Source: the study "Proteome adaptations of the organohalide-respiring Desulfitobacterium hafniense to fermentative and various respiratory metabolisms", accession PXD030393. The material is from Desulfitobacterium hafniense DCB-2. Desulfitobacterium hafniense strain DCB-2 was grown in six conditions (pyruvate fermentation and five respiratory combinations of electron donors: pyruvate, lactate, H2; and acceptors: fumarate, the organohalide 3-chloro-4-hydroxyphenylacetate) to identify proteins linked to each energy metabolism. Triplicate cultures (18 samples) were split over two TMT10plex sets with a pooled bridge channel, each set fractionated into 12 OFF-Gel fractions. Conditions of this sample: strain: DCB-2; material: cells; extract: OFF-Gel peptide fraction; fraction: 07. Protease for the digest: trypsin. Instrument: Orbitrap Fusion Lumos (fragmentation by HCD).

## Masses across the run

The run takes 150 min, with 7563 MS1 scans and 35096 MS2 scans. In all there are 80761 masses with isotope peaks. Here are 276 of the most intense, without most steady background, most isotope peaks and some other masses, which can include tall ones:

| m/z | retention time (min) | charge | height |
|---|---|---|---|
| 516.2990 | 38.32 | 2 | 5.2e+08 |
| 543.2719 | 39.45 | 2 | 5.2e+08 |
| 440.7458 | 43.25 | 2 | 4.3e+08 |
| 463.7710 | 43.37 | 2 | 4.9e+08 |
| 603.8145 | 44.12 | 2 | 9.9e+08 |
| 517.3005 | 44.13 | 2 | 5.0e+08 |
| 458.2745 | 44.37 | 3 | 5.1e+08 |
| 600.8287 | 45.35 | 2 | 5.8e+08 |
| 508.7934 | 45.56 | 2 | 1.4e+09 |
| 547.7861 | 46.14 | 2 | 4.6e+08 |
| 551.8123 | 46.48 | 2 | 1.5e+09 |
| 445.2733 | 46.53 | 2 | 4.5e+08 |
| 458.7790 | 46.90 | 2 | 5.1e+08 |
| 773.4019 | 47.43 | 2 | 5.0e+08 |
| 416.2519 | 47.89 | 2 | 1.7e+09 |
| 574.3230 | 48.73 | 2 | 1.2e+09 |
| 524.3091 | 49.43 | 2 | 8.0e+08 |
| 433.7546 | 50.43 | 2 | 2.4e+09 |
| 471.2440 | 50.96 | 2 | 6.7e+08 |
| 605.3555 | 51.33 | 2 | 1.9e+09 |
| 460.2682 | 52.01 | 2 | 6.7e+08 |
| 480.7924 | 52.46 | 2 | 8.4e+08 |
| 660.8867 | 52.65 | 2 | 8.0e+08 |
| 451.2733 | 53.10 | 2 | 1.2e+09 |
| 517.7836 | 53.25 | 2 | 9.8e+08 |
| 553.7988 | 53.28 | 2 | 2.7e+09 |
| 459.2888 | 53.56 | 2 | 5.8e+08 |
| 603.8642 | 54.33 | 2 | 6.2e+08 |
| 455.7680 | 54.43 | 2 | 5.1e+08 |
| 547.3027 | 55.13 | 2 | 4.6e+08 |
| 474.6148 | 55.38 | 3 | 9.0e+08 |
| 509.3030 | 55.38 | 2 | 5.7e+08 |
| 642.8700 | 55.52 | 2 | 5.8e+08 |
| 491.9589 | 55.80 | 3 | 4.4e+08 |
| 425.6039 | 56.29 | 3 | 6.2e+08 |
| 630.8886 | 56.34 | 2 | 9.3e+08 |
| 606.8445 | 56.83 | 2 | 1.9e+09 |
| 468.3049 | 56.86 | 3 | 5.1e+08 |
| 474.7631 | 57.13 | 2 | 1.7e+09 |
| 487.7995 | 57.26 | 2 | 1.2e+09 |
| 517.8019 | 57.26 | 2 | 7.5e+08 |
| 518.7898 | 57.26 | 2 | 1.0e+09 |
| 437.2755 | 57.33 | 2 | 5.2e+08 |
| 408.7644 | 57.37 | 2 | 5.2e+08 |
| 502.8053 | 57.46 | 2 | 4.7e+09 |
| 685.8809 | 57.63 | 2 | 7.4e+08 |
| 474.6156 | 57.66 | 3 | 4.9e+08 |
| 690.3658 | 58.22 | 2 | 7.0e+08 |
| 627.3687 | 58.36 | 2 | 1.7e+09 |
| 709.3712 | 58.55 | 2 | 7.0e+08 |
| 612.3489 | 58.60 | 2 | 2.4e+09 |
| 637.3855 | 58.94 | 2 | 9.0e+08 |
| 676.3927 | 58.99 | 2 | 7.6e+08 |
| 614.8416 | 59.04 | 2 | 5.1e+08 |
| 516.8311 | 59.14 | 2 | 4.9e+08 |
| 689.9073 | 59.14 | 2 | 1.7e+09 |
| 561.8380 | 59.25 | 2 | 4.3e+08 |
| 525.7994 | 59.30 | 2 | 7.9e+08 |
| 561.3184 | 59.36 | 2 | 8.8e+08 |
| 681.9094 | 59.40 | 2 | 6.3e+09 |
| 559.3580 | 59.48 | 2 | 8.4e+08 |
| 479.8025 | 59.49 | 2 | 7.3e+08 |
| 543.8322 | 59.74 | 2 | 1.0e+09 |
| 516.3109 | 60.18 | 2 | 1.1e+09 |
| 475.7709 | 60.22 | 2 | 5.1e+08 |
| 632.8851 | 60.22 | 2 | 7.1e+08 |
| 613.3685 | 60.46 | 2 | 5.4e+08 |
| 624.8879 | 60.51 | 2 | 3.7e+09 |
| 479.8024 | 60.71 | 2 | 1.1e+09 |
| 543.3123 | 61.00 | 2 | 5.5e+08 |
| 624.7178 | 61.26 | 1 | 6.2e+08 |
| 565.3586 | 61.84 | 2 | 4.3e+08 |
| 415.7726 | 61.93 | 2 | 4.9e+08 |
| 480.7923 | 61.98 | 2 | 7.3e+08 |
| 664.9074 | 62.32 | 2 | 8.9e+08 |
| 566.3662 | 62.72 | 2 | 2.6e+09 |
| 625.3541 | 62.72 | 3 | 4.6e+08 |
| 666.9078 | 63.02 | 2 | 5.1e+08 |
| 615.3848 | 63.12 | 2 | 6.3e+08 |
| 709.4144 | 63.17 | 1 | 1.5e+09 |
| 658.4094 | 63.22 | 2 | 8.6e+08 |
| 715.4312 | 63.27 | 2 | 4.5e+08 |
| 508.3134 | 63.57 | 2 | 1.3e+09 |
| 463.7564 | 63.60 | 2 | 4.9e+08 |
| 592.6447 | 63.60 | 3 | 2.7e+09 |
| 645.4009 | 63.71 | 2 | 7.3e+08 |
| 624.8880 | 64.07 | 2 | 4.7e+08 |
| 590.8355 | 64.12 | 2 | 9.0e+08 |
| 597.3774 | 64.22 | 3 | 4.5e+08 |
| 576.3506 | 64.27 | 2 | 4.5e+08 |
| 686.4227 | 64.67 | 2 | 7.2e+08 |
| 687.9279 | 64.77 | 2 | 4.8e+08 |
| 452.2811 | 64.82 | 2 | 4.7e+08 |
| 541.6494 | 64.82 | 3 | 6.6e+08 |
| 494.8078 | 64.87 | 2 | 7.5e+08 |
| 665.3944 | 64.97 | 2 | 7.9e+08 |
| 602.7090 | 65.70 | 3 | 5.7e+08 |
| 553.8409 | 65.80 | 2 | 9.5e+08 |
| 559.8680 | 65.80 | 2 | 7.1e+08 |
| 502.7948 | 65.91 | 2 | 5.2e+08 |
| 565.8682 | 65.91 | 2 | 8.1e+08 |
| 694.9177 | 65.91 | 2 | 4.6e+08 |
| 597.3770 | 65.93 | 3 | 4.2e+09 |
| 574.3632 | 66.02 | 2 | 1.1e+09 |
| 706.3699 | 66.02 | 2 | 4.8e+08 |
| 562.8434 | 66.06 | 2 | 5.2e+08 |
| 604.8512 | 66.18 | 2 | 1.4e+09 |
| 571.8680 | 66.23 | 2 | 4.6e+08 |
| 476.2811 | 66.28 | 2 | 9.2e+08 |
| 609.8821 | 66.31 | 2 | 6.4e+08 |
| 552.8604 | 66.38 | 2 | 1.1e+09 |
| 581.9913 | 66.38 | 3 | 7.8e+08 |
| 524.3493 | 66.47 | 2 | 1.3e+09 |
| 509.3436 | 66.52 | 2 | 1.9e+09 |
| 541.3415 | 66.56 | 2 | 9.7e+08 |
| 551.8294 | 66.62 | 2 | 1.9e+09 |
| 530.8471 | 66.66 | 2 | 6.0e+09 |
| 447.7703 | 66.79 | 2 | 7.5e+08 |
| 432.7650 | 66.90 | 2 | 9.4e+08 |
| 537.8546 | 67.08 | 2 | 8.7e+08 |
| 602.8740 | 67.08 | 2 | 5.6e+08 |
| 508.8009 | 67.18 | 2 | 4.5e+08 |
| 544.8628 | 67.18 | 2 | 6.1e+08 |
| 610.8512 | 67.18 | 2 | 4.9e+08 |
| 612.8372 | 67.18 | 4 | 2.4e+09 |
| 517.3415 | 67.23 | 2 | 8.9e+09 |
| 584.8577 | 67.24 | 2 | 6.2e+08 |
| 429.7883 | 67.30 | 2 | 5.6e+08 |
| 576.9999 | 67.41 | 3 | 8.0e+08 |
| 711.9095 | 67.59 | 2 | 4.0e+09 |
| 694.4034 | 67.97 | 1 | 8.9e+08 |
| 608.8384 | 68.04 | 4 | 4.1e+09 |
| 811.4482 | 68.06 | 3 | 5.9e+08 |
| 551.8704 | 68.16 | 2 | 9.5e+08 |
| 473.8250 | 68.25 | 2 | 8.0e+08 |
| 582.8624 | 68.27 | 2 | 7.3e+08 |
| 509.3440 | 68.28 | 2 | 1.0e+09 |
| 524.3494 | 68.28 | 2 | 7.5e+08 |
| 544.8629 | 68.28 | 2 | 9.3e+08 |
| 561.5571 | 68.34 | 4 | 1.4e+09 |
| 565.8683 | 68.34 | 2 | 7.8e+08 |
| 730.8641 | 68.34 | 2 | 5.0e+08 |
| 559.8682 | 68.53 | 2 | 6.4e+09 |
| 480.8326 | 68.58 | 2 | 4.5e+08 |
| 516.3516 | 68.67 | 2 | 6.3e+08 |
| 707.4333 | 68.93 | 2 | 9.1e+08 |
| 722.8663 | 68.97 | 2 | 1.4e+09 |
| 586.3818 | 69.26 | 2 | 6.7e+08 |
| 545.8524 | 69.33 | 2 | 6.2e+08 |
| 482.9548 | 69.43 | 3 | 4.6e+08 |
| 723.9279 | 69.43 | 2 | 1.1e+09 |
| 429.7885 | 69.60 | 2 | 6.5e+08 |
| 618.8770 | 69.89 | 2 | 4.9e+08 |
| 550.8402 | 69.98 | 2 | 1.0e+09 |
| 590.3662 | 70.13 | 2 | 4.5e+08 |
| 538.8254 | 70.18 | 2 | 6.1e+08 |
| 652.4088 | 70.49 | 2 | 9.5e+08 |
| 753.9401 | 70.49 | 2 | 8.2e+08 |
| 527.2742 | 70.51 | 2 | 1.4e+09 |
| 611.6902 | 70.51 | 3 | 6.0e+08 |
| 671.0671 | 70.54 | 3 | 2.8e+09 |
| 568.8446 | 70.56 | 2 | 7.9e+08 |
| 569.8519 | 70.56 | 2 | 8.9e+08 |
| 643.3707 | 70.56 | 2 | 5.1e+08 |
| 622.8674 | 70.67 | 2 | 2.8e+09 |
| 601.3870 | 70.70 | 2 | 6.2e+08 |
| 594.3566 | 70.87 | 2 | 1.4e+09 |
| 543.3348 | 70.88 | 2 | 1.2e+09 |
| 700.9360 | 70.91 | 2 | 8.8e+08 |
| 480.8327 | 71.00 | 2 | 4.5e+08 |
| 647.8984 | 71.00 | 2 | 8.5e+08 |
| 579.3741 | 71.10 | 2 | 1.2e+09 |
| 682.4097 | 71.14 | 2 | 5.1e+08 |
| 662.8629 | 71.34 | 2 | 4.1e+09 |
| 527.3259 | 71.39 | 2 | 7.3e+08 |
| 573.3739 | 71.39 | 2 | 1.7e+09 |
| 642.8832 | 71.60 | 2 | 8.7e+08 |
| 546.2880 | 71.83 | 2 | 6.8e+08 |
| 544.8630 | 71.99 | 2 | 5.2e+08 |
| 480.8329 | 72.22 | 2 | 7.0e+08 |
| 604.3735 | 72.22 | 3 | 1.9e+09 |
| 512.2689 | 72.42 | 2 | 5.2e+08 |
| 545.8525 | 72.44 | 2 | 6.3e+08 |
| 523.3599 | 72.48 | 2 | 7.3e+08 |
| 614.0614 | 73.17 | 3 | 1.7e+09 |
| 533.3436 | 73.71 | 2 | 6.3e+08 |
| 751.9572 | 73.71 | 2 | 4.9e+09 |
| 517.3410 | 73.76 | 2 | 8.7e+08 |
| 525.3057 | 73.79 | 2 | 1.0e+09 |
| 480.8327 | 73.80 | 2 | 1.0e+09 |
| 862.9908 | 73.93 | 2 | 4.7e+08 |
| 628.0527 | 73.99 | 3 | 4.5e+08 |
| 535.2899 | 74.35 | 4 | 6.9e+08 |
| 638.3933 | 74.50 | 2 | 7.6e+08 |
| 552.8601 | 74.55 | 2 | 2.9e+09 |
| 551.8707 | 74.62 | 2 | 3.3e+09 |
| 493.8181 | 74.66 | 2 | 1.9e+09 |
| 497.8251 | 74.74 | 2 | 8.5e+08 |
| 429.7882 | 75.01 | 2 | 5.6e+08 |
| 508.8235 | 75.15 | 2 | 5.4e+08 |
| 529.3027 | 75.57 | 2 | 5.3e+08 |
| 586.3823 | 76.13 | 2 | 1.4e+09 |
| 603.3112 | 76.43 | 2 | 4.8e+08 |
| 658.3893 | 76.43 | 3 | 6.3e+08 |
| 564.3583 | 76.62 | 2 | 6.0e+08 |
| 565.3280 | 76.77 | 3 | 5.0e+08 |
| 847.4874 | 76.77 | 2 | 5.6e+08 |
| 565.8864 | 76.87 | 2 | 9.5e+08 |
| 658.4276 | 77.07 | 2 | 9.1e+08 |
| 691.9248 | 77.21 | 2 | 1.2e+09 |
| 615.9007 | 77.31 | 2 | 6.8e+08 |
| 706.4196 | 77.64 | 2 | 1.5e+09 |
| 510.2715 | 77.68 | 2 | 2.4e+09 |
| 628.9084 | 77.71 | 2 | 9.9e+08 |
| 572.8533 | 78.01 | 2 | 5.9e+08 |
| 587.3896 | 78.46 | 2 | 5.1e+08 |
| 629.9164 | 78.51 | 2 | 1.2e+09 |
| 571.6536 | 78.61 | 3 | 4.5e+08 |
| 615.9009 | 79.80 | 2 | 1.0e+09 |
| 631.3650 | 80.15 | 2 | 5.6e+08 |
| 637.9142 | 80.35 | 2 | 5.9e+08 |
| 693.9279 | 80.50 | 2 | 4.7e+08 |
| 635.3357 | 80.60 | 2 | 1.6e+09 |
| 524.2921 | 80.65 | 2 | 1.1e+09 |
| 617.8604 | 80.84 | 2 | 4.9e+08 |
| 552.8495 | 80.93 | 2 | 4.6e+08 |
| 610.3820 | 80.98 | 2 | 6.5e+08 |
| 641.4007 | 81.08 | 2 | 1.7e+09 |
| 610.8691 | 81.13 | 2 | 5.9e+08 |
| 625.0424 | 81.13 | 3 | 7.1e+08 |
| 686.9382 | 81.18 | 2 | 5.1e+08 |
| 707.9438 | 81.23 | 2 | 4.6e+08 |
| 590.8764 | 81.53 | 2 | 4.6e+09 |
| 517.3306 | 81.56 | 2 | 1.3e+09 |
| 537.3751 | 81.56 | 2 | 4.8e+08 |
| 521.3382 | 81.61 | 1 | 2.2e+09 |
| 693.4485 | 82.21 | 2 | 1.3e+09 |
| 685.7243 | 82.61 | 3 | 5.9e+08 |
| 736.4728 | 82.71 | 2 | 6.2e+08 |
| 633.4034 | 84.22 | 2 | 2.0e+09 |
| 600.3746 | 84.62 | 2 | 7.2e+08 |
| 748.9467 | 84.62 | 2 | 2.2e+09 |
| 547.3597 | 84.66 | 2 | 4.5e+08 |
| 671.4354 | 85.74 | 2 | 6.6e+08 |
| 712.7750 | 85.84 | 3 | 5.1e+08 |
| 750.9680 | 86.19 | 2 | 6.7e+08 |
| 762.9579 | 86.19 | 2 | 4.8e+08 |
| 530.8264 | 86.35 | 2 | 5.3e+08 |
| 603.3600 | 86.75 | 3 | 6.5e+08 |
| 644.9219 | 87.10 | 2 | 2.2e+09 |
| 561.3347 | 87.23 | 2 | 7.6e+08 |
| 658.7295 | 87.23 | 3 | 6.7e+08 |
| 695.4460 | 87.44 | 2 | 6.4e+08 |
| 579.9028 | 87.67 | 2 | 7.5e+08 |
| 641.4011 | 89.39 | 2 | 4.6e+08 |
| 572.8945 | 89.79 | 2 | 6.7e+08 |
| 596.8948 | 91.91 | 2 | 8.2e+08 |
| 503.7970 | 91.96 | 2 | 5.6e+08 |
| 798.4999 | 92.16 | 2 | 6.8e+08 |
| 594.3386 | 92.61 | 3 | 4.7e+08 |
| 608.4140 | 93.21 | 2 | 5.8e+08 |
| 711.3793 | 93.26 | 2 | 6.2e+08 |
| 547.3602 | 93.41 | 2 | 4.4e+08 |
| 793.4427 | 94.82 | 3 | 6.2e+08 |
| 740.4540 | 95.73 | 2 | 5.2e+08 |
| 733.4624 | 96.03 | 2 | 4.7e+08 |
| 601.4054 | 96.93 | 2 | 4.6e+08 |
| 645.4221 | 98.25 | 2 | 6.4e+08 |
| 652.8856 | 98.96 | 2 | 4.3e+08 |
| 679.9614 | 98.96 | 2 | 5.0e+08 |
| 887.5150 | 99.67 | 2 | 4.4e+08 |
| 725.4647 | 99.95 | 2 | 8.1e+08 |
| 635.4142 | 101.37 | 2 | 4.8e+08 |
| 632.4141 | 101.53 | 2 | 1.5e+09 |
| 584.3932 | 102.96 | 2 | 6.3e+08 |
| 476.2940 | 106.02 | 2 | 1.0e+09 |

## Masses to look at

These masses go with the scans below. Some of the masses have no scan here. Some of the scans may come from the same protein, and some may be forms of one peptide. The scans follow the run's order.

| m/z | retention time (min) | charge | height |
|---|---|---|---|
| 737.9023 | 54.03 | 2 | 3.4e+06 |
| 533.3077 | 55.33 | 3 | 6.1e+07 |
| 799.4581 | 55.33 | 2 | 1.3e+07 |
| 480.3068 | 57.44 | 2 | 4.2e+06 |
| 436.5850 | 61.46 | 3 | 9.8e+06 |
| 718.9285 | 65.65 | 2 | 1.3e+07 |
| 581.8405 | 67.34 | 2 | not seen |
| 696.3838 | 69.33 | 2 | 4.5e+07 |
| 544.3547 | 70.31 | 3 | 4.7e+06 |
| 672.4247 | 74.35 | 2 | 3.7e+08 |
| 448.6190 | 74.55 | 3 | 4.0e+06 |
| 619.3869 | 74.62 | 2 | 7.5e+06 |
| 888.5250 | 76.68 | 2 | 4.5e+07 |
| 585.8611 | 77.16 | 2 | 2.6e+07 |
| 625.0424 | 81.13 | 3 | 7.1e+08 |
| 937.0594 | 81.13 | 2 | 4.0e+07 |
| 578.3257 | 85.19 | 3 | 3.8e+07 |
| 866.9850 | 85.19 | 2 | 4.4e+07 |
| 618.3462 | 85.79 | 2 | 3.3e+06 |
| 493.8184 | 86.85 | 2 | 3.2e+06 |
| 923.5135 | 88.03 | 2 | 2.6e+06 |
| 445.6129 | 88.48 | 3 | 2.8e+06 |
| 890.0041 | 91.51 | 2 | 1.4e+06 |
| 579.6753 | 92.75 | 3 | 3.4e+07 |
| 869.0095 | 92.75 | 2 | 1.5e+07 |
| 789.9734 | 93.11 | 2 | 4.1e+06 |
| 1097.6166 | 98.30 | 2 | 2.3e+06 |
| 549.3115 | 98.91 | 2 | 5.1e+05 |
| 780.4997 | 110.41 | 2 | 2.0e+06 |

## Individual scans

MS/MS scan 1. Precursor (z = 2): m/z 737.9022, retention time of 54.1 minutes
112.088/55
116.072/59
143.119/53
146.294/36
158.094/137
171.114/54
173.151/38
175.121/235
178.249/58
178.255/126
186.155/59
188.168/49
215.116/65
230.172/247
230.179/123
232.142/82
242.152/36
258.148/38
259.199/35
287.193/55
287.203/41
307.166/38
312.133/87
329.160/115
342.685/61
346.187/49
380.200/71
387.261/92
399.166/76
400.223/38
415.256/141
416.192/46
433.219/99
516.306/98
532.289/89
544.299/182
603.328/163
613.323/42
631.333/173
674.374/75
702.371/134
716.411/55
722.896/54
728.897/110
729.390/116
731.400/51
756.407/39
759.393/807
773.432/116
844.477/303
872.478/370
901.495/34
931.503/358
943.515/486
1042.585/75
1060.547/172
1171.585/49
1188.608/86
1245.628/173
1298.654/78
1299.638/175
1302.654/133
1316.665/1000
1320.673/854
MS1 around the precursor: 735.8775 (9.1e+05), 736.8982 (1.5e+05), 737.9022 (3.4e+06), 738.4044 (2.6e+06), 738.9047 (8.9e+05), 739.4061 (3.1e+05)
Leading candidate: (+229.16)-GQESAGIAVSNGR (confidence 0.99)
Annotated peaks:
ion	m/z
R-NH3 immonium	112.088
internal-GI-CO	143.119
y1-NH3	158.094
internal-GI	171.114
y1	175.121
y2-NH3	215.116
cleaved tag	230.172
y2	232.142
internal-AGI	242.152
internal-AVS	258.148
a1	259.199
b1	287.193
y3-NH3	329.160
y3	346.187
a2	387.261
b2	415.256
y4-NH3	416.192
y4	433.219
a3	516.306
y5	532.289
b3	544.299
y6	603.328
b4-H2O	613.323
b4	631.333
a5	674.374
b5	702.371
y7	716.411
parent-H2O²⁺	728.897
parent-NH3²⁺	729.390
a6	731.400
y8-NH3	756.407
b6	759.393
y8	773.432
y9	844.477
b7	872.478
y10	931.503
b8	943.515
b9	1042.585
y11	1060.547
y12-NH3	1171.585
y12	1188.608

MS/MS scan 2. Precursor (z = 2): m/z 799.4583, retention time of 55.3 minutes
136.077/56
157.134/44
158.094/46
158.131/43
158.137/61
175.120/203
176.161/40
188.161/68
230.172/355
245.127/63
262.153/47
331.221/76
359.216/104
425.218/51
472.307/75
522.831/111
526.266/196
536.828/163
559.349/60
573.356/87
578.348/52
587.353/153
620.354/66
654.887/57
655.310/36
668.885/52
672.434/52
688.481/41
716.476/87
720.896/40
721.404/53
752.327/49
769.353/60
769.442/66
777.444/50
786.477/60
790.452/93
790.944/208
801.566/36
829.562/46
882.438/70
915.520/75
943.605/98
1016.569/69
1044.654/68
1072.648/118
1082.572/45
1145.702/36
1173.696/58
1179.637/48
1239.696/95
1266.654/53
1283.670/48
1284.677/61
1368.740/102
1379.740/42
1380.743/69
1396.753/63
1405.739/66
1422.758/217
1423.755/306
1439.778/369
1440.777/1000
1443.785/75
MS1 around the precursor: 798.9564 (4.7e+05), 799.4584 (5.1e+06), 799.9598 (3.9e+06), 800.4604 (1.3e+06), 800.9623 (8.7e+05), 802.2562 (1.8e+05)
Leading candidate: (+229.16)-EK(+229.16)LNETYSR (confidence 0.99)
Annotated peaks:
ion	m/z
Y immonium	136.077
y1-NH3	158.094
y1	175.120
cleaved tag	230.172
y2-NH3	245.127
y2	262.153
a1	331.221
b1	359.216
y3	425.218
b4²⁺	472.307
y4	526.266
b5²⁺	536.828
b6-H2O²⁺	578.348
b6²⁺	587.353
y8²⁺	620.354
y5	655.310
b7²⁺	668.885
a2	688.481
b2	716.476
y6-NH3	752.327
y6	769.353
parent-H2O²⁺	790.452
parent-NH3²⁺	790.944
a3	801.566
b3	829.562
y7	882.438
b4	943.605
a5	1044.654
b5	1072.648
a6	1145.702
b6	1173.696
y8	1239.696

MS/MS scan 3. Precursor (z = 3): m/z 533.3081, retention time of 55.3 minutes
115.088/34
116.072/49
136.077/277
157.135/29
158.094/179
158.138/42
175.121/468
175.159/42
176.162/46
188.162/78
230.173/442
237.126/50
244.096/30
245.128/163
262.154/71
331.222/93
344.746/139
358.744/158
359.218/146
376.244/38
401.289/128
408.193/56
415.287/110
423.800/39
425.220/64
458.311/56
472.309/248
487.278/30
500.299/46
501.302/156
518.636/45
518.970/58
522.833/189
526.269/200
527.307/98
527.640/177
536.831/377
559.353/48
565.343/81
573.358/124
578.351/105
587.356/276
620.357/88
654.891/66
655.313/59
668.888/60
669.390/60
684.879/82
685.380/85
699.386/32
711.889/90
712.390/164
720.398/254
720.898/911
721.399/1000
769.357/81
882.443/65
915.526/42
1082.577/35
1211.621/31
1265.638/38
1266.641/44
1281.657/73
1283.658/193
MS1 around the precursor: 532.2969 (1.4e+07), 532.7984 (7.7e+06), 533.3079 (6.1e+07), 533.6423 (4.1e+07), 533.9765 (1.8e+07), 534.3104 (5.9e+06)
Same neutral mass as scan 2, in a different charge state and at about the same time. Recurring here: that scan's y1, y2, y3, y4, y5, y6, y7 and y8²⁺.
Leading candidate: (+229.16)-EK(+229.16)LNETYSR (confidence 0.99)
Annotated peaks:
ion	m/z
Y immonium	136.077
y1-NH3	158.094
y1	175.121
cleaved tag	230.173
internal-NE	244.096
y2-NH3	245.128
y2	262.154
a1	331.222
b2²⁺	358.744
b1	359.218
y3-NH3	408.193
b3²⁺	415.287
y3	425.220
b4²⁺	472.309
y4	526.269
parent-H2O³⁺	527.307
parent-NH3³⁺	527.640
b5²⁺	536.831
b6-H2O²⁺	578.351
b6²⁺	587.356
y8²⁺	620.357
y5	655.313
b7²⁺	668.888
b7²⁺+i	669.390
y6	769.357
y7	882.443

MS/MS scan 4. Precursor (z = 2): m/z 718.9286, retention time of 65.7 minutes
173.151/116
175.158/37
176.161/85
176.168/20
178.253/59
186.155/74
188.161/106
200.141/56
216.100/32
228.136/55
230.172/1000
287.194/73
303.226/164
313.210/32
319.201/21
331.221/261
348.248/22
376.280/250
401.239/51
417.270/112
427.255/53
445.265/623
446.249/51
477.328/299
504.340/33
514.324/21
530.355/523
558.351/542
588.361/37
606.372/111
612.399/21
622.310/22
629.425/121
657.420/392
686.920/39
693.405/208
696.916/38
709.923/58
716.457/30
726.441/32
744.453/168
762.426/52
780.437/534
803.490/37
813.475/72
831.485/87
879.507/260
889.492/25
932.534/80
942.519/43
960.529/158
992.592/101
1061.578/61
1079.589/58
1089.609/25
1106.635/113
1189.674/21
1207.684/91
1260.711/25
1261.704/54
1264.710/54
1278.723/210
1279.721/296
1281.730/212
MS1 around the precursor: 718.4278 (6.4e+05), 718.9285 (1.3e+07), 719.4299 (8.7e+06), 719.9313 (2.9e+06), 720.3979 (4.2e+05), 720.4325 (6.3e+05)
Leading candidate: (+229.16)-TNLDSISTK(+229.16) (confidence 0.95)
Annotated peaks:
ion	m/z
internal-NL-CO	200.141
internal-NL	228.136
cleaved tag	230.172
a1	303.226
b1	331.221
y1	376.280
a2	417.270
b2-H2O	427.255
b2	445.265
y2	477.328
a3	530.355
b3	558.351
parent-H2O²⁺	709.923
y6	879.507
a7	932.534
b7-H2O	942.519
b7	960.529
y7	992.592
b8	1061.578
y8-NH3	1089.609
y8	1106.635

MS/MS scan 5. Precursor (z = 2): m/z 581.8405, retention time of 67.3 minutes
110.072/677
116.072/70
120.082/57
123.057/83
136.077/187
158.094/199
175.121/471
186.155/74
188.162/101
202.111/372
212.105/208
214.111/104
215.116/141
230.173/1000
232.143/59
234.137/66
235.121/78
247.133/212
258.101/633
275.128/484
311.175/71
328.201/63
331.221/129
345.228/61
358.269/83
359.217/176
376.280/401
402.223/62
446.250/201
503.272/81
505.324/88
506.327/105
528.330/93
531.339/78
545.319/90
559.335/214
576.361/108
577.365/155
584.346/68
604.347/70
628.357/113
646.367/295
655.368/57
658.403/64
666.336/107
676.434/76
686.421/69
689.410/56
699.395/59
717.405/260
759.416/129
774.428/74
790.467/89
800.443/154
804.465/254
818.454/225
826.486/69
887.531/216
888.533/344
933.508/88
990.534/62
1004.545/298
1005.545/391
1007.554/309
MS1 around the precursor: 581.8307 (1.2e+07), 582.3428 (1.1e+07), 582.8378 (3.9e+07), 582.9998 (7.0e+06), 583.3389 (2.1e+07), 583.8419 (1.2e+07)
Leading candidate: (+229.16)-ESLSATLGR (confidence 0.99)
Annotated peaks:
ion	m/z
y1-NH3	158.094
y1	175.121
y2-NH3	215.116
cleaved tag	230.173
y2	232.143
y3-NH3	328.201
a1	331.221
y3	345.228
b1	359.217
b2	446.250
a3	531.339
b3	559.335
y6	604.347
b4-H2O	628.357
b4	646.367
a5	689.410
b5-H2O	699.395
b5	717.405
b6-H2O	800.443
y8	804.465
b6	818.454

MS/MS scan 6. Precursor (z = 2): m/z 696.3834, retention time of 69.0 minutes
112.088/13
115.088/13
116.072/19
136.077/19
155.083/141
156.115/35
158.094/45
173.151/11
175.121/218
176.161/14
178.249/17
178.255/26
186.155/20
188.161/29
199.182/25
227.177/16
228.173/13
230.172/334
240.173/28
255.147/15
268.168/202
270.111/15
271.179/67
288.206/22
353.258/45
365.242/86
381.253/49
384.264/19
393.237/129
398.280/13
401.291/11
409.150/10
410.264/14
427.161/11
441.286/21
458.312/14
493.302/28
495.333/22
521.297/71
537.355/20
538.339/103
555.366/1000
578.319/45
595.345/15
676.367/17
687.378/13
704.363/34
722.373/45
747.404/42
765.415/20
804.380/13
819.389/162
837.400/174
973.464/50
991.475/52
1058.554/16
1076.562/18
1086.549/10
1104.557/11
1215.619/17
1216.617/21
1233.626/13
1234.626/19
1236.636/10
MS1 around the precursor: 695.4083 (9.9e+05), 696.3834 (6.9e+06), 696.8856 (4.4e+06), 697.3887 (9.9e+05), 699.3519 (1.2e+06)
Leading candidate: unassigned

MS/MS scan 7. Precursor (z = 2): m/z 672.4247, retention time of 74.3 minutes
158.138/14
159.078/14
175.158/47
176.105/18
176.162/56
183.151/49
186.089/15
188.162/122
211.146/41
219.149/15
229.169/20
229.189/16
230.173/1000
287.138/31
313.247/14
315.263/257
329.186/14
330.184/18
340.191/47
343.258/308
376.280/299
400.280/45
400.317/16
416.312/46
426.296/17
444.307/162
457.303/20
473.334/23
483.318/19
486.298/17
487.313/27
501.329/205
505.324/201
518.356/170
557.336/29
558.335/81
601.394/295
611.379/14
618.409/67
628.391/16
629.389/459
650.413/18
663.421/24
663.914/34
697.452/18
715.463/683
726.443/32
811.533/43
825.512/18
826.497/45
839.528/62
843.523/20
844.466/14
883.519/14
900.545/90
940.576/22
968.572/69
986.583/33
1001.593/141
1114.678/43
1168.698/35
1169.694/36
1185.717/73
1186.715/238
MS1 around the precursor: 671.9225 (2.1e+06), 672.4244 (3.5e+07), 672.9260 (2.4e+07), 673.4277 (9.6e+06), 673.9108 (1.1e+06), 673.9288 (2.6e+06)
Leading candidate: (+229.16)-LTGQPLEK(+229.16) (confidence 0.99)
Annotated peaks:
ion	m/z
internal-TG	159.078
internal-PL-CO	183.151
internal-GQ	186.089
internal-PL	211.146
cleaved tag	230.173
internal-TGQ	287.138
a1	315.263
internal-PLE	340.191
b1	343.258
y1	376.280
a2	416.312
b2-H2O	426.296
b2	444.307
a3	473.334
b3-H2O	483.318
y2-H2O	487.313
b3	501.329
y2	505.324
a4	601.394
b4-H2O	611.379
y3	618.409
b4	629.389
parent-H2O²⁺	663.421
parent-NH3²⁺	663.914
y4-H2O	697.452
y4	715.463
b5	726.443
a6	811.533
y5-H2O	825.512
y5-NH3	826.497
b6	839.528
y5	843.523
y6-NH3	883.519
y6	900.545
a7	940.576
b7	968.572
y7	1001.593

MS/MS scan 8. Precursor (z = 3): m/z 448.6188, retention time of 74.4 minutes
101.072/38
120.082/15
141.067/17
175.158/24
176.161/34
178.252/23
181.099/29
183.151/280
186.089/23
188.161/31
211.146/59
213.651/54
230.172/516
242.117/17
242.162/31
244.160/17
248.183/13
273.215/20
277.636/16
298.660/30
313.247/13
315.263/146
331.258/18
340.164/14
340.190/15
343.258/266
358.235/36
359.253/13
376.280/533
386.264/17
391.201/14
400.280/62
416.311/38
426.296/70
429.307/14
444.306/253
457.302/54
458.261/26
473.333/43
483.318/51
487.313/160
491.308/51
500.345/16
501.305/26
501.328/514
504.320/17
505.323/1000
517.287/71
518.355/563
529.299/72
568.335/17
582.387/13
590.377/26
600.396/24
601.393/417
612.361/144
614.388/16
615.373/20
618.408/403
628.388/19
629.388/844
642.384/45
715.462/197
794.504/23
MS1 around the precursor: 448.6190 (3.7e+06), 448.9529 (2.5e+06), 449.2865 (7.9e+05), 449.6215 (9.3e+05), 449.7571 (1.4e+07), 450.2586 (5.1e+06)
Same neutral mass as scan 7, in a different charge state and at about the same time. The peaks in common include that scan's b1, b2, b3, b4, y1, y2, y3 and y4.
Leading candidate: (+229.16)-LTGQPLEK(+229.16) (confidence 0.99)
Annotated peaks:
ion	m/z
Q immonium	101.072
internal-PL-CO	183.151
internal-GQ	186.089
internal-PL	211.146
cleaved tag	230.172
y2-H2O²⁺	244.160
a1	315.263
internal-PLE	340.190
b1	343.258
y4²⁺	358.235
y1-NH3	359.253
y1	376.280
a2	416.311
b2-H2O	426.296
b2	444.306
a3	473.333
b3-H2O	483.318
y2-H2O	487.313
y7²⁺	501.305
b3	501.328
y2	505.323
y3-H2O	600.396
a4	601.393
b4-NH3	612.361
y3	618.408
b4	629.388
y4	715.462

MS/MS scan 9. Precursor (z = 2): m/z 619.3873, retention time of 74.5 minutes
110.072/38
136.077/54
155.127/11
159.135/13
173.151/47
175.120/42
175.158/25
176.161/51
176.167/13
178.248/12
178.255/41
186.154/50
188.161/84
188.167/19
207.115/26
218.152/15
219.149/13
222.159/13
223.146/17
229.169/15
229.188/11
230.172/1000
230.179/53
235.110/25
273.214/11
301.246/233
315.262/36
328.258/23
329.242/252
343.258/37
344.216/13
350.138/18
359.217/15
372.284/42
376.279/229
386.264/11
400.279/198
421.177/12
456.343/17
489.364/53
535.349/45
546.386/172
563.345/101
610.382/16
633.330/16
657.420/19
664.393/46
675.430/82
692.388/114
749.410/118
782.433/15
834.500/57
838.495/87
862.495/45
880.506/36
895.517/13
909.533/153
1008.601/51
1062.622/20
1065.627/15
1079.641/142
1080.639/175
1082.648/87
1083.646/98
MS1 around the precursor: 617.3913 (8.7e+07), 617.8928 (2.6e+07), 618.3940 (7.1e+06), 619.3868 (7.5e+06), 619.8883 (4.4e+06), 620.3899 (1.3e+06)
Leading candidate: (+229.16)-VAYEGLK(+229.16) (confidence 0.99)
Annotated peaks:
ion	m/z
Y immonium	136.077
internal-AY-CO	207.115
cleaved tag	230.172
internal-AY	235.110
a1	301.246
b1	329.242
internal-YEG	350.138
a2	372.284
y1	376.279
b2	400.279
internal-AYEG	421.177
y2	489.364
a3	535.349
y3	546.386
b3	563.345
parent-H2O²⁺	610.382
y4-H2O	657.420
a4	664.393
y4	675.430
b4	692.388
b5	749.410
a6	834.500
y5	838.495
b6	862.495
y6	909.533

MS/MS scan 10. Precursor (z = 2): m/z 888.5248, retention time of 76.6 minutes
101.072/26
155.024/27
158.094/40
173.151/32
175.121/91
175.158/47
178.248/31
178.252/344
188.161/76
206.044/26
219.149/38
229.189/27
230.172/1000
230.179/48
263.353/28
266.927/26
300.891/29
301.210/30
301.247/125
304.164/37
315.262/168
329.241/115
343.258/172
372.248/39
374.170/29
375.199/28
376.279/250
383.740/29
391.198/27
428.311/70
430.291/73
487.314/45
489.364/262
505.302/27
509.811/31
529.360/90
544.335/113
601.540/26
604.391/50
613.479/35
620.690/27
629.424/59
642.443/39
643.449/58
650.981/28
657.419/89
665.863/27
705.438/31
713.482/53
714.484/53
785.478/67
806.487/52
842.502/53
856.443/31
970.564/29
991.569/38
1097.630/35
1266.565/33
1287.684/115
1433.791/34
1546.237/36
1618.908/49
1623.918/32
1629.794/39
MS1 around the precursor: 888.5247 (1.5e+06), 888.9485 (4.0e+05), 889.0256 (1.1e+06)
Leading candidate: (+229.16)-ISGGLQGQTTDIK(+229.16) (confidence 0.99)
Annotated peaks:
ion	m/z
Q immonium	101.072
cleaved tag	230.172
a1	315.262
b1	343.258
y1	376.279
b2	430.291
b3	487.314
y2	489.364
b4	544.335
y3	604.391
a5	629.424
b5	657.419
y4	705.438
b6	785.478
y5	806.487
b7	842.502
b8	970.564
y7	991.569
b11	1287.684
y12	1433.791

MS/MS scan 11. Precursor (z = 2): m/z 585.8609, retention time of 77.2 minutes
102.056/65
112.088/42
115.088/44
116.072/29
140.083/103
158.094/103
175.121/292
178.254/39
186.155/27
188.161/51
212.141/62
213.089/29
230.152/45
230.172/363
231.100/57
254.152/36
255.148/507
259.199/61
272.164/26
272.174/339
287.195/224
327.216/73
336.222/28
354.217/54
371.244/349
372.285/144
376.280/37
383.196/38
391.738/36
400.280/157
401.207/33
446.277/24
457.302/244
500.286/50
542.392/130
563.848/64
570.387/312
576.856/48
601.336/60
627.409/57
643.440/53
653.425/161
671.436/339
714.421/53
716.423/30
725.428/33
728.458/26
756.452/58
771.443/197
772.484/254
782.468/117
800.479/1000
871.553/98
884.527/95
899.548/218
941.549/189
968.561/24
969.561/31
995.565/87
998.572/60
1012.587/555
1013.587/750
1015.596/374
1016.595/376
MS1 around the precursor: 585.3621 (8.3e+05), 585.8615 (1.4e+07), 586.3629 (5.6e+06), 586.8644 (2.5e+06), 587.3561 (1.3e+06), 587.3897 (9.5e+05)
Leading candidate: (+229.16)-GIGLTEVPR (confidence 0.99)
Annotated peaks:
ion	m/z
E immonium	102.056
R-NH3 immonium	112.088
y1-NH3	158.094
y1	175.121
internal-TE-H2O	213.089
cleaved tag	230.172
internal-TE	231.100
internal-GLT-H2O	254.152
y2-NH3	255.148
a1	259.199
internal-GLT	272.164
y2	272.174
b1	287.195
y3-NH3	354.217
y3	371.244
a2	372.285
b2	400.280
internal-GLTE	401.207
b3	457.302
y4	500.286
a4	542.392
b4	570.387
parent-H2O²⁺	576.856
y5	601.336
a5	643.440
b5-H2O	653.425
b5	671.436
y6	714.421
y7	771.443
a6	772.484
b6-H2O	782.468
b6	800.479
a7	871.553
y8	884.527
b7	899.548

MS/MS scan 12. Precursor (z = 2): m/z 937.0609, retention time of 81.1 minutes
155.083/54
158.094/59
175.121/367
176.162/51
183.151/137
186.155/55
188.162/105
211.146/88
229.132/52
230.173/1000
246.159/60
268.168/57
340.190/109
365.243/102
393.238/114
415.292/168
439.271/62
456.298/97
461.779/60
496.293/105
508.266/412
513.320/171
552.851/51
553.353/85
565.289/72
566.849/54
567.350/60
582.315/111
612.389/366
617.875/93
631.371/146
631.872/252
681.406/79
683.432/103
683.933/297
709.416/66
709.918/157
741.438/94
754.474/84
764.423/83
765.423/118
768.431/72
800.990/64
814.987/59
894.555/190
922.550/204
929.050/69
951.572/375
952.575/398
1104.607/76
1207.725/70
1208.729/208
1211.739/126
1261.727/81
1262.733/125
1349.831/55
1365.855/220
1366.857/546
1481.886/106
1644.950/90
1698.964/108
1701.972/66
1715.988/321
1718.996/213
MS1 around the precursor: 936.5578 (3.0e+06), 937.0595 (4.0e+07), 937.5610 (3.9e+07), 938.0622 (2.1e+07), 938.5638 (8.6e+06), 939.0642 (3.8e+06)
Leading candidate: (+229.16)-YDGK(+229.16)PIEVGPLAR (confidence 0.99)
Annotated peaks:
ion	m/z
y1-NH3	158.094
y1	175.121
y2-NH3	229.132
cleaved tag	230.173
y2	246.159
internal-GPL	268.168
internal-PIE	340.190
a1	365.243
b1	393.238
y4-NH3	439.271
y4	456.298
y5-NH3	496.293
b2	508.266
y5	513.320
b3	565.289
b6²⁺	566.849
b6²⁺+i	567.350
y6	612.389
b7²⁺	631.371
y11²⁺	683.432
b9²⁺	709.416
y7	741.438
a4	894.555
b4	922.550
y9	951.572
y9+i	952.575
b7	1261.727
b7+i	1262.733
y11	1365.855

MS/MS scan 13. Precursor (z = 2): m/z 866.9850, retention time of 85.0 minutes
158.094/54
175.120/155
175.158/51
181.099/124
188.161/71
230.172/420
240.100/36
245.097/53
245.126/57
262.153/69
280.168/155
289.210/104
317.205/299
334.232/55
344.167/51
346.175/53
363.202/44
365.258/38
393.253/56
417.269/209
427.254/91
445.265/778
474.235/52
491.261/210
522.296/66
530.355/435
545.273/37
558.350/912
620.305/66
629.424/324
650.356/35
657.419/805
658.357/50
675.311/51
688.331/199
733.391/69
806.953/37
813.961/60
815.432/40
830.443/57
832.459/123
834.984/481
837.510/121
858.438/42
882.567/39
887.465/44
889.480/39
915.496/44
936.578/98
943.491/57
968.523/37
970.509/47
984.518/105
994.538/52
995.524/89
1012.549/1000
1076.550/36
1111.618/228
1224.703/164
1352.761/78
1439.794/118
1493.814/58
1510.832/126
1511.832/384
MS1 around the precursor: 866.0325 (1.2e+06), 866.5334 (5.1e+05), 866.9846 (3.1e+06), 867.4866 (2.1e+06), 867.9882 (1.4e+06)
Leading candidate: (+229.16)-SQLVPM(+15.99)VIEQTSR (confidence 0.99)
Annotated peaks:
ion	m/z
y1-NH3	158.094
y1	175.120
cleaved tag	230.172
internal-PM(+15.99)	245.097
y2-NH3	245.126
y2	262.153
a1	289.210
b1	317.205
internal-VPM(+15.99)	344.167
y3-NH3	346.175
y3	363.202
a2	417.269
b2-H2O	427.254
b2	445.265
y4-NH3	474.235
y4	491.261
a3	530.355
b3	558.350
y5	620.305
a4	629.424
b4	657.419
y6	733.391
y7-NH3	815.432
y7	832.459
parent-CH4SO²⁺	834.984
b6-CH4SO	837.510
y8-CH4SO	915.496
b7-CH4SO	936.578
y9-CH4SO	1012.549
y9	1076.550
y10-CH4SO	1111.618
b9-H2O	1224.703
b10-H2O	1352.761

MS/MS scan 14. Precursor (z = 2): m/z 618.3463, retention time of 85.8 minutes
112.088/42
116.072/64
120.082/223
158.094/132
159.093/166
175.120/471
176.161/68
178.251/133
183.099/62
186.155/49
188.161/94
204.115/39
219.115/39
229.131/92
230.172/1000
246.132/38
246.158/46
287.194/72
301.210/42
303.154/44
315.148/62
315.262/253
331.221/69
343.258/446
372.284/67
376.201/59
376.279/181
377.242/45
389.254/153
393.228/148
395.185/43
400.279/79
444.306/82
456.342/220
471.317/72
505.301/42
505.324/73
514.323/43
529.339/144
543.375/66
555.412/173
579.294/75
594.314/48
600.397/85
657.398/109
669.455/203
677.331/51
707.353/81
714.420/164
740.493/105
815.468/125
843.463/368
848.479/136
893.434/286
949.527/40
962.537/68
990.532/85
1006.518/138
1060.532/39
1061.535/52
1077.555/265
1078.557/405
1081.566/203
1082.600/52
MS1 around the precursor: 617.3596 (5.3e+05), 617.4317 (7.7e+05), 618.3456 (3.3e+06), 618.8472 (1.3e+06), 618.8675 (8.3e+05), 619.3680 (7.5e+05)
Leading candidate: (+229.16)-LWQGEFAR (confidence 0.99)
Annotated peaks:
ion	m/z
R-NH3 immonium	112.088
F immonium	120.082
y1-NH3	158.094
W immonium	159.093
y1	175.120
y2-NH3	229.131
cleaved tag	230.172
y2	246.158
a1	315.262
b1	343.258
y3-NH3	376.201
y3	393.228
b2	529.339
y5	579.294
b3	657.398
y6	707.353
b4	714.420
a5	815.468
b5	843.463
y7	893.434
a6	962.537
b6	990.532

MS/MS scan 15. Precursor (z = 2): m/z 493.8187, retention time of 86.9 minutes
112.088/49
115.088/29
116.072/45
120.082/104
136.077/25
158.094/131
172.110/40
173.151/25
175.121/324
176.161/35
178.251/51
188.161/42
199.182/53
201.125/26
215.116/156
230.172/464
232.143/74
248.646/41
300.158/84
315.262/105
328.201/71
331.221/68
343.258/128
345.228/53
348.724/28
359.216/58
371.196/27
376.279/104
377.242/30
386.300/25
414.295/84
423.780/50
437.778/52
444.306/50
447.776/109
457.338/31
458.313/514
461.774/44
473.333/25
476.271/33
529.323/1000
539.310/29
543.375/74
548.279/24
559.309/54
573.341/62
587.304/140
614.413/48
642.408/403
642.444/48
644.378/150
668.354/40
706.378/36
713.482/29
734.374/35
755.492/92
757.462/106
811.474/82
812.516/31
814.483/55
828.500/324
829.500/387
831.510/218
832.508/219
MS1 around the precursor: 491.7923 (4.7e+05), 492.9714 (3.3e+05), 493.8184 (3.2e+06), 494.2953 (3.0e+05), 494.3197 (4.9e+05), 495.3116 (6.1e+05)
Leading candidate: (+229.16)-LADIIGR (confidence 0.99)
Annotated peaks:
ion	m/z
R-NH3 immonium	112.088
y1-NH3	158.094
y1	175.121
y2-NH3	215.116
cleaved tag	230.172
y2	232.143
internal-ADI	300.158
a1	315.262
y3-NH3	328.201
b1	343.258
y3	345.228
a2	386.300
b2	414.295
y4	458.313
b3	529.323
y5	573.341
a4	614.413
b4	642.408
y6	644.378
b5	755.492
b6	812.516

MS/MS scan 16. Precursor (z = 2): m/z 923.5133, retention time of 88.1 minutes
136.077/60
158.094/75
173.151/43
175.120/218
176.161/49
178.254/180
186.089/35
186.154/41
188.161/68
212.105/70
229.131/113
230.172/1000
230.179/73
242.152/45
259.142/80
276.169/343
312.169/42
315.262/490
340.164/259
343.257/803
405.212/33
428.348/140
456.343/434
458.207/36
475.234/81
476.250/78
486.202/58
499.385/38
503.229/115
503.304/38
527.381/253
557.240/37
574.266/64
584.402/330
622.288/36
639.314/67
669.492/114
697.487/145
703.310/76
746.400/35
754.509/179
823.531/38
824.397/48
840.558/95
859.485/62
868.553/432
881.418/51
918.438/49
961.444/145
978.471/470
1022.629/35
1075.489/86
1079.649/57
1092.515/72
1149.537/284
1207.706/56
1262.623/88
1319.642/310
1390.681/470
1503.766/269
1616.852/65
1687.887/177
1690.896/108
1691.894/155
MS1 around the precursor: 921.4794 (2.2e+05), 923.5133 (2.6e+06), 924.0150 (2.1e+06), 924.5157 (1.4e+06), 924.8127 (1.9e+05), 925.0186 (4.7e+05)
Leading candidate: (+229.16)-LIAGLGNPGGQYAETR (confidence 0.99)
Annotated peaks:
ion	m/z
Y immonium	136.077
y1-NH3	158.094
y1	175.120
internal-GQ	186.089
internal-NP	212.105
cleaved tag	230.172
internal-IAG	242.152
y2-NH3	259.142
y2	276.169
a1	315.262
internal-PGGQ	340.164
b1	343.257
y3	405.212
a2	428.348
b2	456.343
y4	476.250
a3	499.385
internal-PGGQY	503.229
b3	527.381
internal-PGGQYA	574.266
b4	584.402
y5-NH3	622.288
y5	639.314
a5	669.492
b5	697.487
b6	754.509
y7	824.397
a7	840.558
b7	868.553
y8	881.418
y9-NH3	961.444
y9	978.471
b9	1022.629
y10-NH3	1075.489
b10	1079.649
y10	1092.515
y11	1149.537
b11	1207.706
y12	1262.623
y13	1319.642
y14	1390.681
y15	1503.766

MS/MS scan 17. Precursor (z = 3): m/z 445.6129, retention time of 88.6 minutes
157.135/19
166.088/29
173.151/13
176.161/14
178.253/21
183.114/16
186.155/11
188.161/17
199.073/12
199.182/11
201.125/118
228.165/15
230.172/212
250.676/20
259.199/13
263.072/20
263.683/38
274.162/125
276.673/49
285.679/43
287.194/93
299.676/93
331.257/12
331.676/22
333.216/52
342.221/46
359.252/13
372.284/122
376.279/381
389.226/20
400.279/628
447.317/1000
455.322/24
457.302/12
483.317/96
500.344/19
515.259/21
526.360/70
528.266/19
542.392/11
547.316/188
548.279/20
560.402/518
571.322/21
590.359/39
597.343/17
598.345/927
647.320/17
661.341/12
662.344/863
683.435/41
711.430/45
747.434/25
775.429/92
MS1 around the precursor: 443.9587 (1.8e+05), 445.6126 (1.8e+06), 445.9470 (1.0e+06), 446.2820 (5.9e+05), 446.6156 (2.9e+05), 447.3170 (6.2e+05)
Leading candidate: (+229.16)-GLM(+15.99)DIIAK(+229.16) (confidence 0.99)
Annotated peaks:
ion	m/z
cleaved tag	230.172
a1	259.199
internal-M(+15.99)D	263.072
b1	287.194
y1-NH3	359.252
a2	372.284
y1	376.279
b2	400.279
y2	447.317
b3-CH4SO	483.317
y3-H2O	542.392
b3	547.316
y3	560.402
b4-CH4SO	598.345
b4	662.344
b5-CH4SO	711.430
a5	747.434
b5	775.429

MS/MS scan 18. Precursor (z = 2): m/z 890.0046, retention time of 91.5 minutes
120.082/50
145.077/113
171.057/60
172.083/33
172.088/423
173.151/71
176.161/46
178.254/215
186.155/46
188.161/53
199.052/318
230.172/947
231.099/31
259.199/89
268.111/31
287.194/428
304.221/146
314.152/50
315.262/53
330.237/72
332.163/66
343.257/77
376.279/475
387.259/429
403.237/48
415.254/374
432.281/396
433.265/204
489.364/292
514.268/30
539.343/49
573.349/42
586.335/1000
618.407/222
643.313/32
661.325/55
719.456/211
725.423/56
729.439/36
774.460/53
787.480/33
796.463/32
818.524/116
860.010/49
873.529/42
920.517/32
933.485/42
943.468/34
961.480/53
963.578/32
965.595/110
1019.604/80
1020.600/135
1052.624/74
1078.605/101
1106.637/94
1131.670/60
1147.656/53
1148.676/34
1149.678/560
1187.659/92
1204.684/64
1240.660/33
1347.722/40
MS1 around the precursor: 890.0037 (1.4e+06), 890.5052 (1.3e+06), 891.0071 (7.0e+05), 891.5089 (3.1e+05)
Leading candidate: (+229.16)-ITEGVTH(+15.99)AWYK(+229.16) (confidence 0.40)
Annotated peaks:
ion	m/z
cleaved tag	230.172
a1	315.262
b1	343.257
y1	376.279
y2	539.343
b3	573.349
y3	725.423
b5	729.439
y4	796.463
b9	1240.660

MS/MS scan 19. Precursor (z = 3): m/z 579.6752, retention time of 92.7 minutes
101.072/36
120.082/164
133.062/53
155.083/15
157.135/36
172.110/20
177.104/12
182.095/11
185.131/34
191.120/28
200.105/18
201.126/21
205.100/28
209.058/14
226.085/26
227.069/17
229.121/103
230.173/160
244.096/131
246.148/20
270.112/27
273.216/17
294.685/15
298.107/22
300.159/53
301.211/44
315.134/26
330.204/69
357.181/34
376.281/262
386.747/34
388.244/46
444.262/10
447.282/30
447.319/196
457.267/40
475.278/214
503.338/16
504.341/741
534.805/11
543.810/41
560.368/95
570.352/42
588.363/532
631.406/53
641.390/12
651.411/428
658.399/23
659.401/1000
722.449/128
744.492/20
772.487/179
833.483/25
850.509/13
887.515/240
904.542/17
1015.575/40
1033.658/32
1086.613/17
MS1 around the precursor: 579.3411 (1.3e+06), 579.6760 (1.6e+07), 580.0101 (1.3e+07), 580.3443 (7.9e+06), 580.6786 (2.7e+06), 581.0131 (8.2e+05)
Leading candidate: (+229.16)-ASSLALDQAFGAK(+229.16) (confidence 0.99)
Annotated peaks:
ion	m/z
Q immonium	101.072
F immonium	120.082
internal-LA-CO	157.135
internal-QA-CO	172.110
internal-FG-CO	177.104
internal-LA	185.131
internal-QA	200.105
internal-SL	201.126
internal-FG	205.100
internal-LD	229.121
cleaved tag	230.173
internal-DQ	244.096
a1	273.216
internal-ALD	300.159
b1	301.211
internal-DQA	315.134
internal-LDQ	357.181
y1	376.281
b2	388.244
a3	447.282
y2	447.319
b3-H2O	457.267
b3	475.278
y3	504.341
a4	560.368
b4-H2O	570.352
b4	588.363
a5	631.406
b5-H2O	641.390
y4	651.411
b5	659.401
y5	722.449
a6	744.492
b6	772.487
y6-NH3	833.483
y6	850.509
b7	887.515
b8	1015.575
b9	1086.613

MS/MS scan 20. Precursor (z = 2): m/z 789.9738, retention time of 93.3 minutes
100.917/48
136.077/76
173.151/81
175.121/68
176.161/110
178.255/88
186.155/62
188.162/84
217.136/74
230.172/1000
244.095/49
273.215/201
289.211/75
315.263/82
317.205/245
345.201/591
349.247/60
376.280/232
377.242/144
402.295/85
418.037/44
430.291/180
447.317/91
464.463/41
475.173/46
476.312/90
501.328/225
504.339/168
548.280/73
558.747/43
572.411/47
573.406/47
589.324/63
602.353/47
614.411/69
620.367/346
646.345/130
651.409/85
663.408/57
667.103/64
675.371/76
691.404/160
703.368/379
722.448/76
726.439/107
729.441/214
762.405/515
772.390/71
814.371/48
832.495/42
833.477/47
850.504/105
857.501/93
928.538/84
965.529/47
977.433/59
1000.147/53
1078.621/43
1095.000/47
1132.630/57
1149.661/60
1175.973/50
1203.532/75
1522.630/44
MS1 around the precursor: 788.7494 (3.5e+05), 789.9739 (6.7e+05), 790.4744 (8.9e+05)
Relative to scan 19, the neutral mass is about 158.07 Da lighter. Shared peaks include that scan's y1, y2, y3, y4, y5 and y6. Moved by the same mass: that scan's b3 to 317.205 (b1 here), b4 to 430.291 (b2 here), b5 to 501.328 (b3 here), b6 to 614.411 (b4 here), b7 to 729.441 (b5 here).
Leading candidate: (+229.16)-SLALDQAFGAK(+229.16) (confidence 0.99)
Annotated peaks:
ion	m/z
cleaved tag	230.172
a1	289.211
b1	317.205
y1	376.280
a2	402.295
b2	430.291
y2	447.317
b3	501.328
y3	504.339
b4	614.411
y4	651.409
y5	722.448
b5	729.441
y6-NH3	833.477
y6	850.504
b6	857.501
b7	928.538
y7	965.529
y8	1078.621
b9	1132.630
y9	1149.661

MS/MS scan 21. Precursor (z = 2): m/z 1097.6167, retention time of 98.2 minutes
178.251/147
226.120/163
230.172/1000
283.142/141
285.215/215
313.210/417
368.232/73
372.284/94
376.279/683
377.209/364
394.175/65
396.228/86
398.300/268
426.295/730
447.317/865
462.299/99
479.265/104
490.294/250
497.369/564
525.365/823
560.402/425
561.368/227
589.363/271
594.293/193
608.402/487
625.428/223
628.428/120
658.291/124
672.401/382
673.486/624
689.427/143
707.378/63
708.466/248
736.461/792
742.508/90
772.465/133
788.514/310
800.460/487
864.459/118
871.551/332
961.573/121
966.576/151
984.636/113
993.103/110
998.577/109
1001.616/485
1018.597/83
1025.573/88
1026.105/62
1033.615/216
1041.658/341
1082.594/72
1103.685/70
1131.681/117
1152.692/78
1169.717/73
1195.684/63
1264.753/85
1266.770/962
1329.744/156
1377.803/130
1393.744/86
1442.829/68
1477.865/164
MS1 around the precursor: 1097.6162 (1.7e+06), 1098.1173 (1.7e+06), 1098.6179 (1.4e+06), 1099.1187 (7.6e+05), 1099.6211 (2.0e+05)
Leading candidate: (+229.16)-M(+31.99)LVM(+15.99)QPQGLMDIIAK(+229.16) (confidence 0.15); or (+229.16)-MLVM(+31.99)QPQGLM(+15.99)DIIAK(+229.16) (confidence 0.15); or (+229.16)-M(+31.99)LVMQPQGLM(+15.99)DIIAK(+229.16) (confidence 0.10)
Annotated peaks, taking the likeliest candidate:
ion	m/z
cleaved tag	230.172
y1	376.279
y2	447.317
y3	560.402
y4	673.486
y5	788.514
y11	1442.829

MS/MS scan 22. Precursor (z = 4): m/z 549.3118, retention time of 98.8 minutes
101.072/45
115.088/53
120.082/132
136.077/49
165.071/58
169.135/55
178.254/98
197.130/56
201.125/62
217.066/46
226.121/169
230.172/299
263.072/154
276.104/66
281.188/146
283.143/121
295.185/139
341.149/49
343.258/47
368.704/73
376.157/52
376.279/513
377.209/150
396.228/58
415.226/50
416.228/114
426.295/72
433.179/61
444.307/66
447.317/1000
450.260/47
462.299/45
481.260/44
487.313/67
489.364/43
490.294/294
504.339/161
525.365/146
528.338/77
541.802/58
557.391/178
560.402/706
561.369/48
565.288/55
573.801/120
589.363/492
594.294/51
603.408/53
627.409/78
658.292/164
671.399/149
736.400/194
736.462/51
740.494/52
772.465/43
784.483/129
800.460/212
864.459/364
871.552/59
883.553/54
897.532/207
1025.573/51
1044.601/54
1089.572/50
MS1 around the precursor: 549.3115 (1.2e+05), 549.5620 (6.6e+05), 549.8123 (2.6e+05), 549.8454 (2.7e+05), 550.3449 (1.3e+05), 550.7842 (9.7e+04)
Leading candidate: (+229.16)-M(+31.99)LVMQPQGLM(+15.99)DIIAK(+229.16) (confidence 0.30); or (+229.16)-MLVM(+31.99)QPQGLM(+15.99)DIIAK(+229.16) (confidence 0.10)
Annotated peaks, taking the likeliest candidate:
ion	m/z
Q immonium	101.072
cleaved tag	230.172
internal-PQG	283.143
internal-LM(+15.99)D	376.157
y1	376.279
internal-PQGL	396.228
internal-GLM(+15.99)D	433.179
y2	447.317
y3	560.402
internal-PQGLM(+15.99)D	658.292
b4	736.400
b5	864.459
y6-CH4SO	871.552
b7	1089.572

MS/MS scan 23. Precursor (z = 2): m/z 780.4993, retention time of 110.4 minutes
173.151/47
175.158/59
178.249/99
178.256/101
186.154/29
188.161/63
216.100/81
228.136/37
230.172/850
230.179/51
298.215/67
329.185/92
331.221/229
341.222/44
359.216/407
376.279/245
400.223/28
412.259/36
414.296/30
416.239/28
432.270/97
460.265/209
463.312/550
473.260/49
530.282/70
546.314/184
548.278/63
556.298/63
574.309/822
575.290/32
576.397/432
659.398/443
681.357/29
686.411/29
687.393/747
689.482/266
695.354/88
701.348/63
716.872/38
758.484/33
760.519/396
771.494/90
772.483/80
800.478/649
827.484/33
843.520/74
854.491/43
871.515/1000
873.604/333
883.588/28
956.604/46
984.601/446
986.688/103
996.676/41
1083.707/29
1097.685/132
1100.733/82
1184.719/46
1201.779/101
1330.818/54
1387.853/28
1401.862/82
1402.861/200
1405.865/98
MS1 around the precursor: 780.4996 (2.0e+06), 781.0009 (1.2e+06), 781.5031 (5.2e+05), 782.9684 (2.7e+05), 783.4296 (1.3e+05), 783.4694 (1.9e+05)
Leading candidate: (+229.16)-ETNILAIISK(+229.16) (confidence 0.99)
Annotated peaks:
ion	m/z
internal-TN	216.100
internal-NI	228.136
cleaved tag	230.172
internal-ILA	298.215
internal-TNI	329.185
a1	331.221
internal-NIL	341.222
b1	359.216
y1	376.279
internal-NILA	412.259
a2	432.270
b2	460.265
y2	463.312
a3	546.314
b3-H2O	556.298
b3	574.309
y3	576.397
a4	659.398
b4	687.393
y4	689.482
y5	760.519
parent-H2O²⁺	771.494
a5	772.483
b5	800.478
a6	843.520
b6-NH3	854.491
b6	871.515
y6	873.604
a7	956.604
b7	984.601
y7	986.688
y8-NH3	1083.707
b8	1097.685
y8	1100.733
b9	1184.719
y9	1201.779

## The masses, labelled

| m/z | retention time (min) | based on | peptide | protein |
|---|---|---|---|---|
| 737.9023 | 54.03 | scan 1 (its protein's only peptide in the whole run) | (+229.16)-GQESAGIAVSNGR | purF (rests on one peptide) |
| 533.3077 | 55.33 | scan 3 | (+229.16)-EK(+229.16)LNETYSR | clpP1 |
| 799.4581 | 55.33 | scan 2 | (+229.16)-EK(+229.16)LNETYSR | clpP1 |
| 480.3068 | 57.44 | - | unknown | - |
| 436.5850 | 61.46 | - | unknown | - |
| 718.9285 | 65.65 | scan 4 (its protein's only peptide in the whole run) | (+229.16)-TNLDSISTK(+229.16) | Putative transcriptional regulator, TetR family (B8FUF0) (rests on one peptide) |
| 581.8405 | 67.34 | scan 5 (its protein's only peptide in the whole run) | (+229.16)-ESLSATLGR | RNA polymerase sigma factor (B8FPM8) (rests on one peptide) |
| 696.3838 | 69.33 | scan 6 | unknown | - |
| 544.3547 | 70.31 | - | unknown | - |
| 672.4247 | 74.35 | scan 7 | (+229.16)-LTGQPLEK(+229.16) | clpP1 |
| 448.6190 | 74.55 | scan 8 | (+229.16)-LTGQPLEK(+229.16) | clpP1 |
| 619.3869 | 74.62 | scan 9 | (+229.16)-VAYEGLK(+229.16) | Peptidoglycan glycosyltransferase (B8FS73) |
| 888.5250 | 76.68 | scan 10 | (+229.16)-ISGGLQGQTTDIK(+229.16) | clpP1 |
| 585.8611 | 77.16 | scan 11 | (+229.16)-GIGLTEVPR | Hydrogen:quinone oxidoreductase (B8FWF6) |
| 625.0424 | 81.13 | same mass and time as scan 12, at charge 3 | (+229.16)-YDGK(+229.16)PIEVGPLAR | Hydrogen:quinone oxidoreductase (B8FWF6) |
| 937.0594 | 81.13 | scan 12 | (+229.16)-YDGK(+229.16)PIEVGPLAR | Hydrogen:quinone oxidoreductase (B8FWF6) |
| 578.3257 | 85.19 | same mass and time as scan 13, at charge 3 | (+229.16)-SQLVPM(+15.99)VIEQTSR | clpP1 |
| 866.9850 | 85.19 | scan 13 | (+229.16)-SQLVPM(+15.99)VIEQTSR | clpP1 |
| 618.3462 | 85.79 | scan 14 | (+229.16)-LWQGEFAR | Recombinase RmuC (B8G1J7) |
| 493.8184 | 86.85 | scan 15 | (+229.16)-LADIIGR | Major facilitator superfamily MFS_1 (B8G1D9) |
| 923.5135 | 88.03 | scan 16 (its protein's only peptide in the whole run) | (+229.16)-LIAGLGNPGGQYAETR | pth (rests on one peptide) |
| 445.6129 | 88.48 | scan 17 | (+229.16)-GLM(+15.99)DIIAK(+229.16) | Hydrogen:quinone oxidoreductase (B8FWF6) |
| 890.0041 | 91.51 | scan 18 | (+229.16)-ITEGVTH(+15.99)AWYK(+229.16) (only a guess) | Hydrogen:quinone oxidoreductase (B8FWF6), if the peptide is right |
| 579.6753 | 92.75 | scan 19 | (+229.16)-ASSLALDQAFGAK(+229.16) | Hydrogen:quinone oxidoreductase (B8FWF6) |
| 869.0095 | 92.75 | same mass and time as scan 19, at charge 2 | (+229.16)-ASSLALDQAFGAK(+229.16) | Hydrogen:quinone oxidoreductase (B8FWF6) |
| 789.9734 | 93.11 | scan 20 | (+229.16)-SLALDQAFGAK(+229.16) | Hydrogen:quinone oxidoreductase (B8FWF6) |
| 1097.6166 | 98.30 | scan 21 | (+229.16)-M(+31.99)LVM(+15.99)QPQGLMDIIAK(+229.16) (only a guess) | Hydrogen:quinone oxidoreductase (B8FWF6), if the peptide is right |
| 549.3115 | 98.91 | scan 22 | (+229.16)-M(+31.99)LVMQPQGLM(+15.99)DIIAK(+229.16) (only a guess) | Hydrogen:quinone oxidoreductase (B8FWF6), if the peptide is right |
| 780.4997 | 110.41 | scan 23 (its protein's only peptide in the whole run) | (+229.16)-ETNILAIISK(+229.16) | Thioredoxin (B8FWY4) (rests on one peptide) |

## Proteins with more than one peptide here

- Scans 2, 3, 7, 8, 10 and 13: 4 peptides of ATP-dependent Clp protease proteolytic subunit 1 (clpP1, Q250C6). These scans cover residues 2-14, 128-140 and 151-167 of its 193 residues.
- Scans 11, 12, 17, 19 and 20: 5 peptides of Hydrogen:quinone oxidoreductase (Dhaf_2742, B8FWF6). These scans cover residues 70-82, 339-351, 359-366 and 422-430 of its 518 residues. Scans 18, 21 and 22 may belong here too.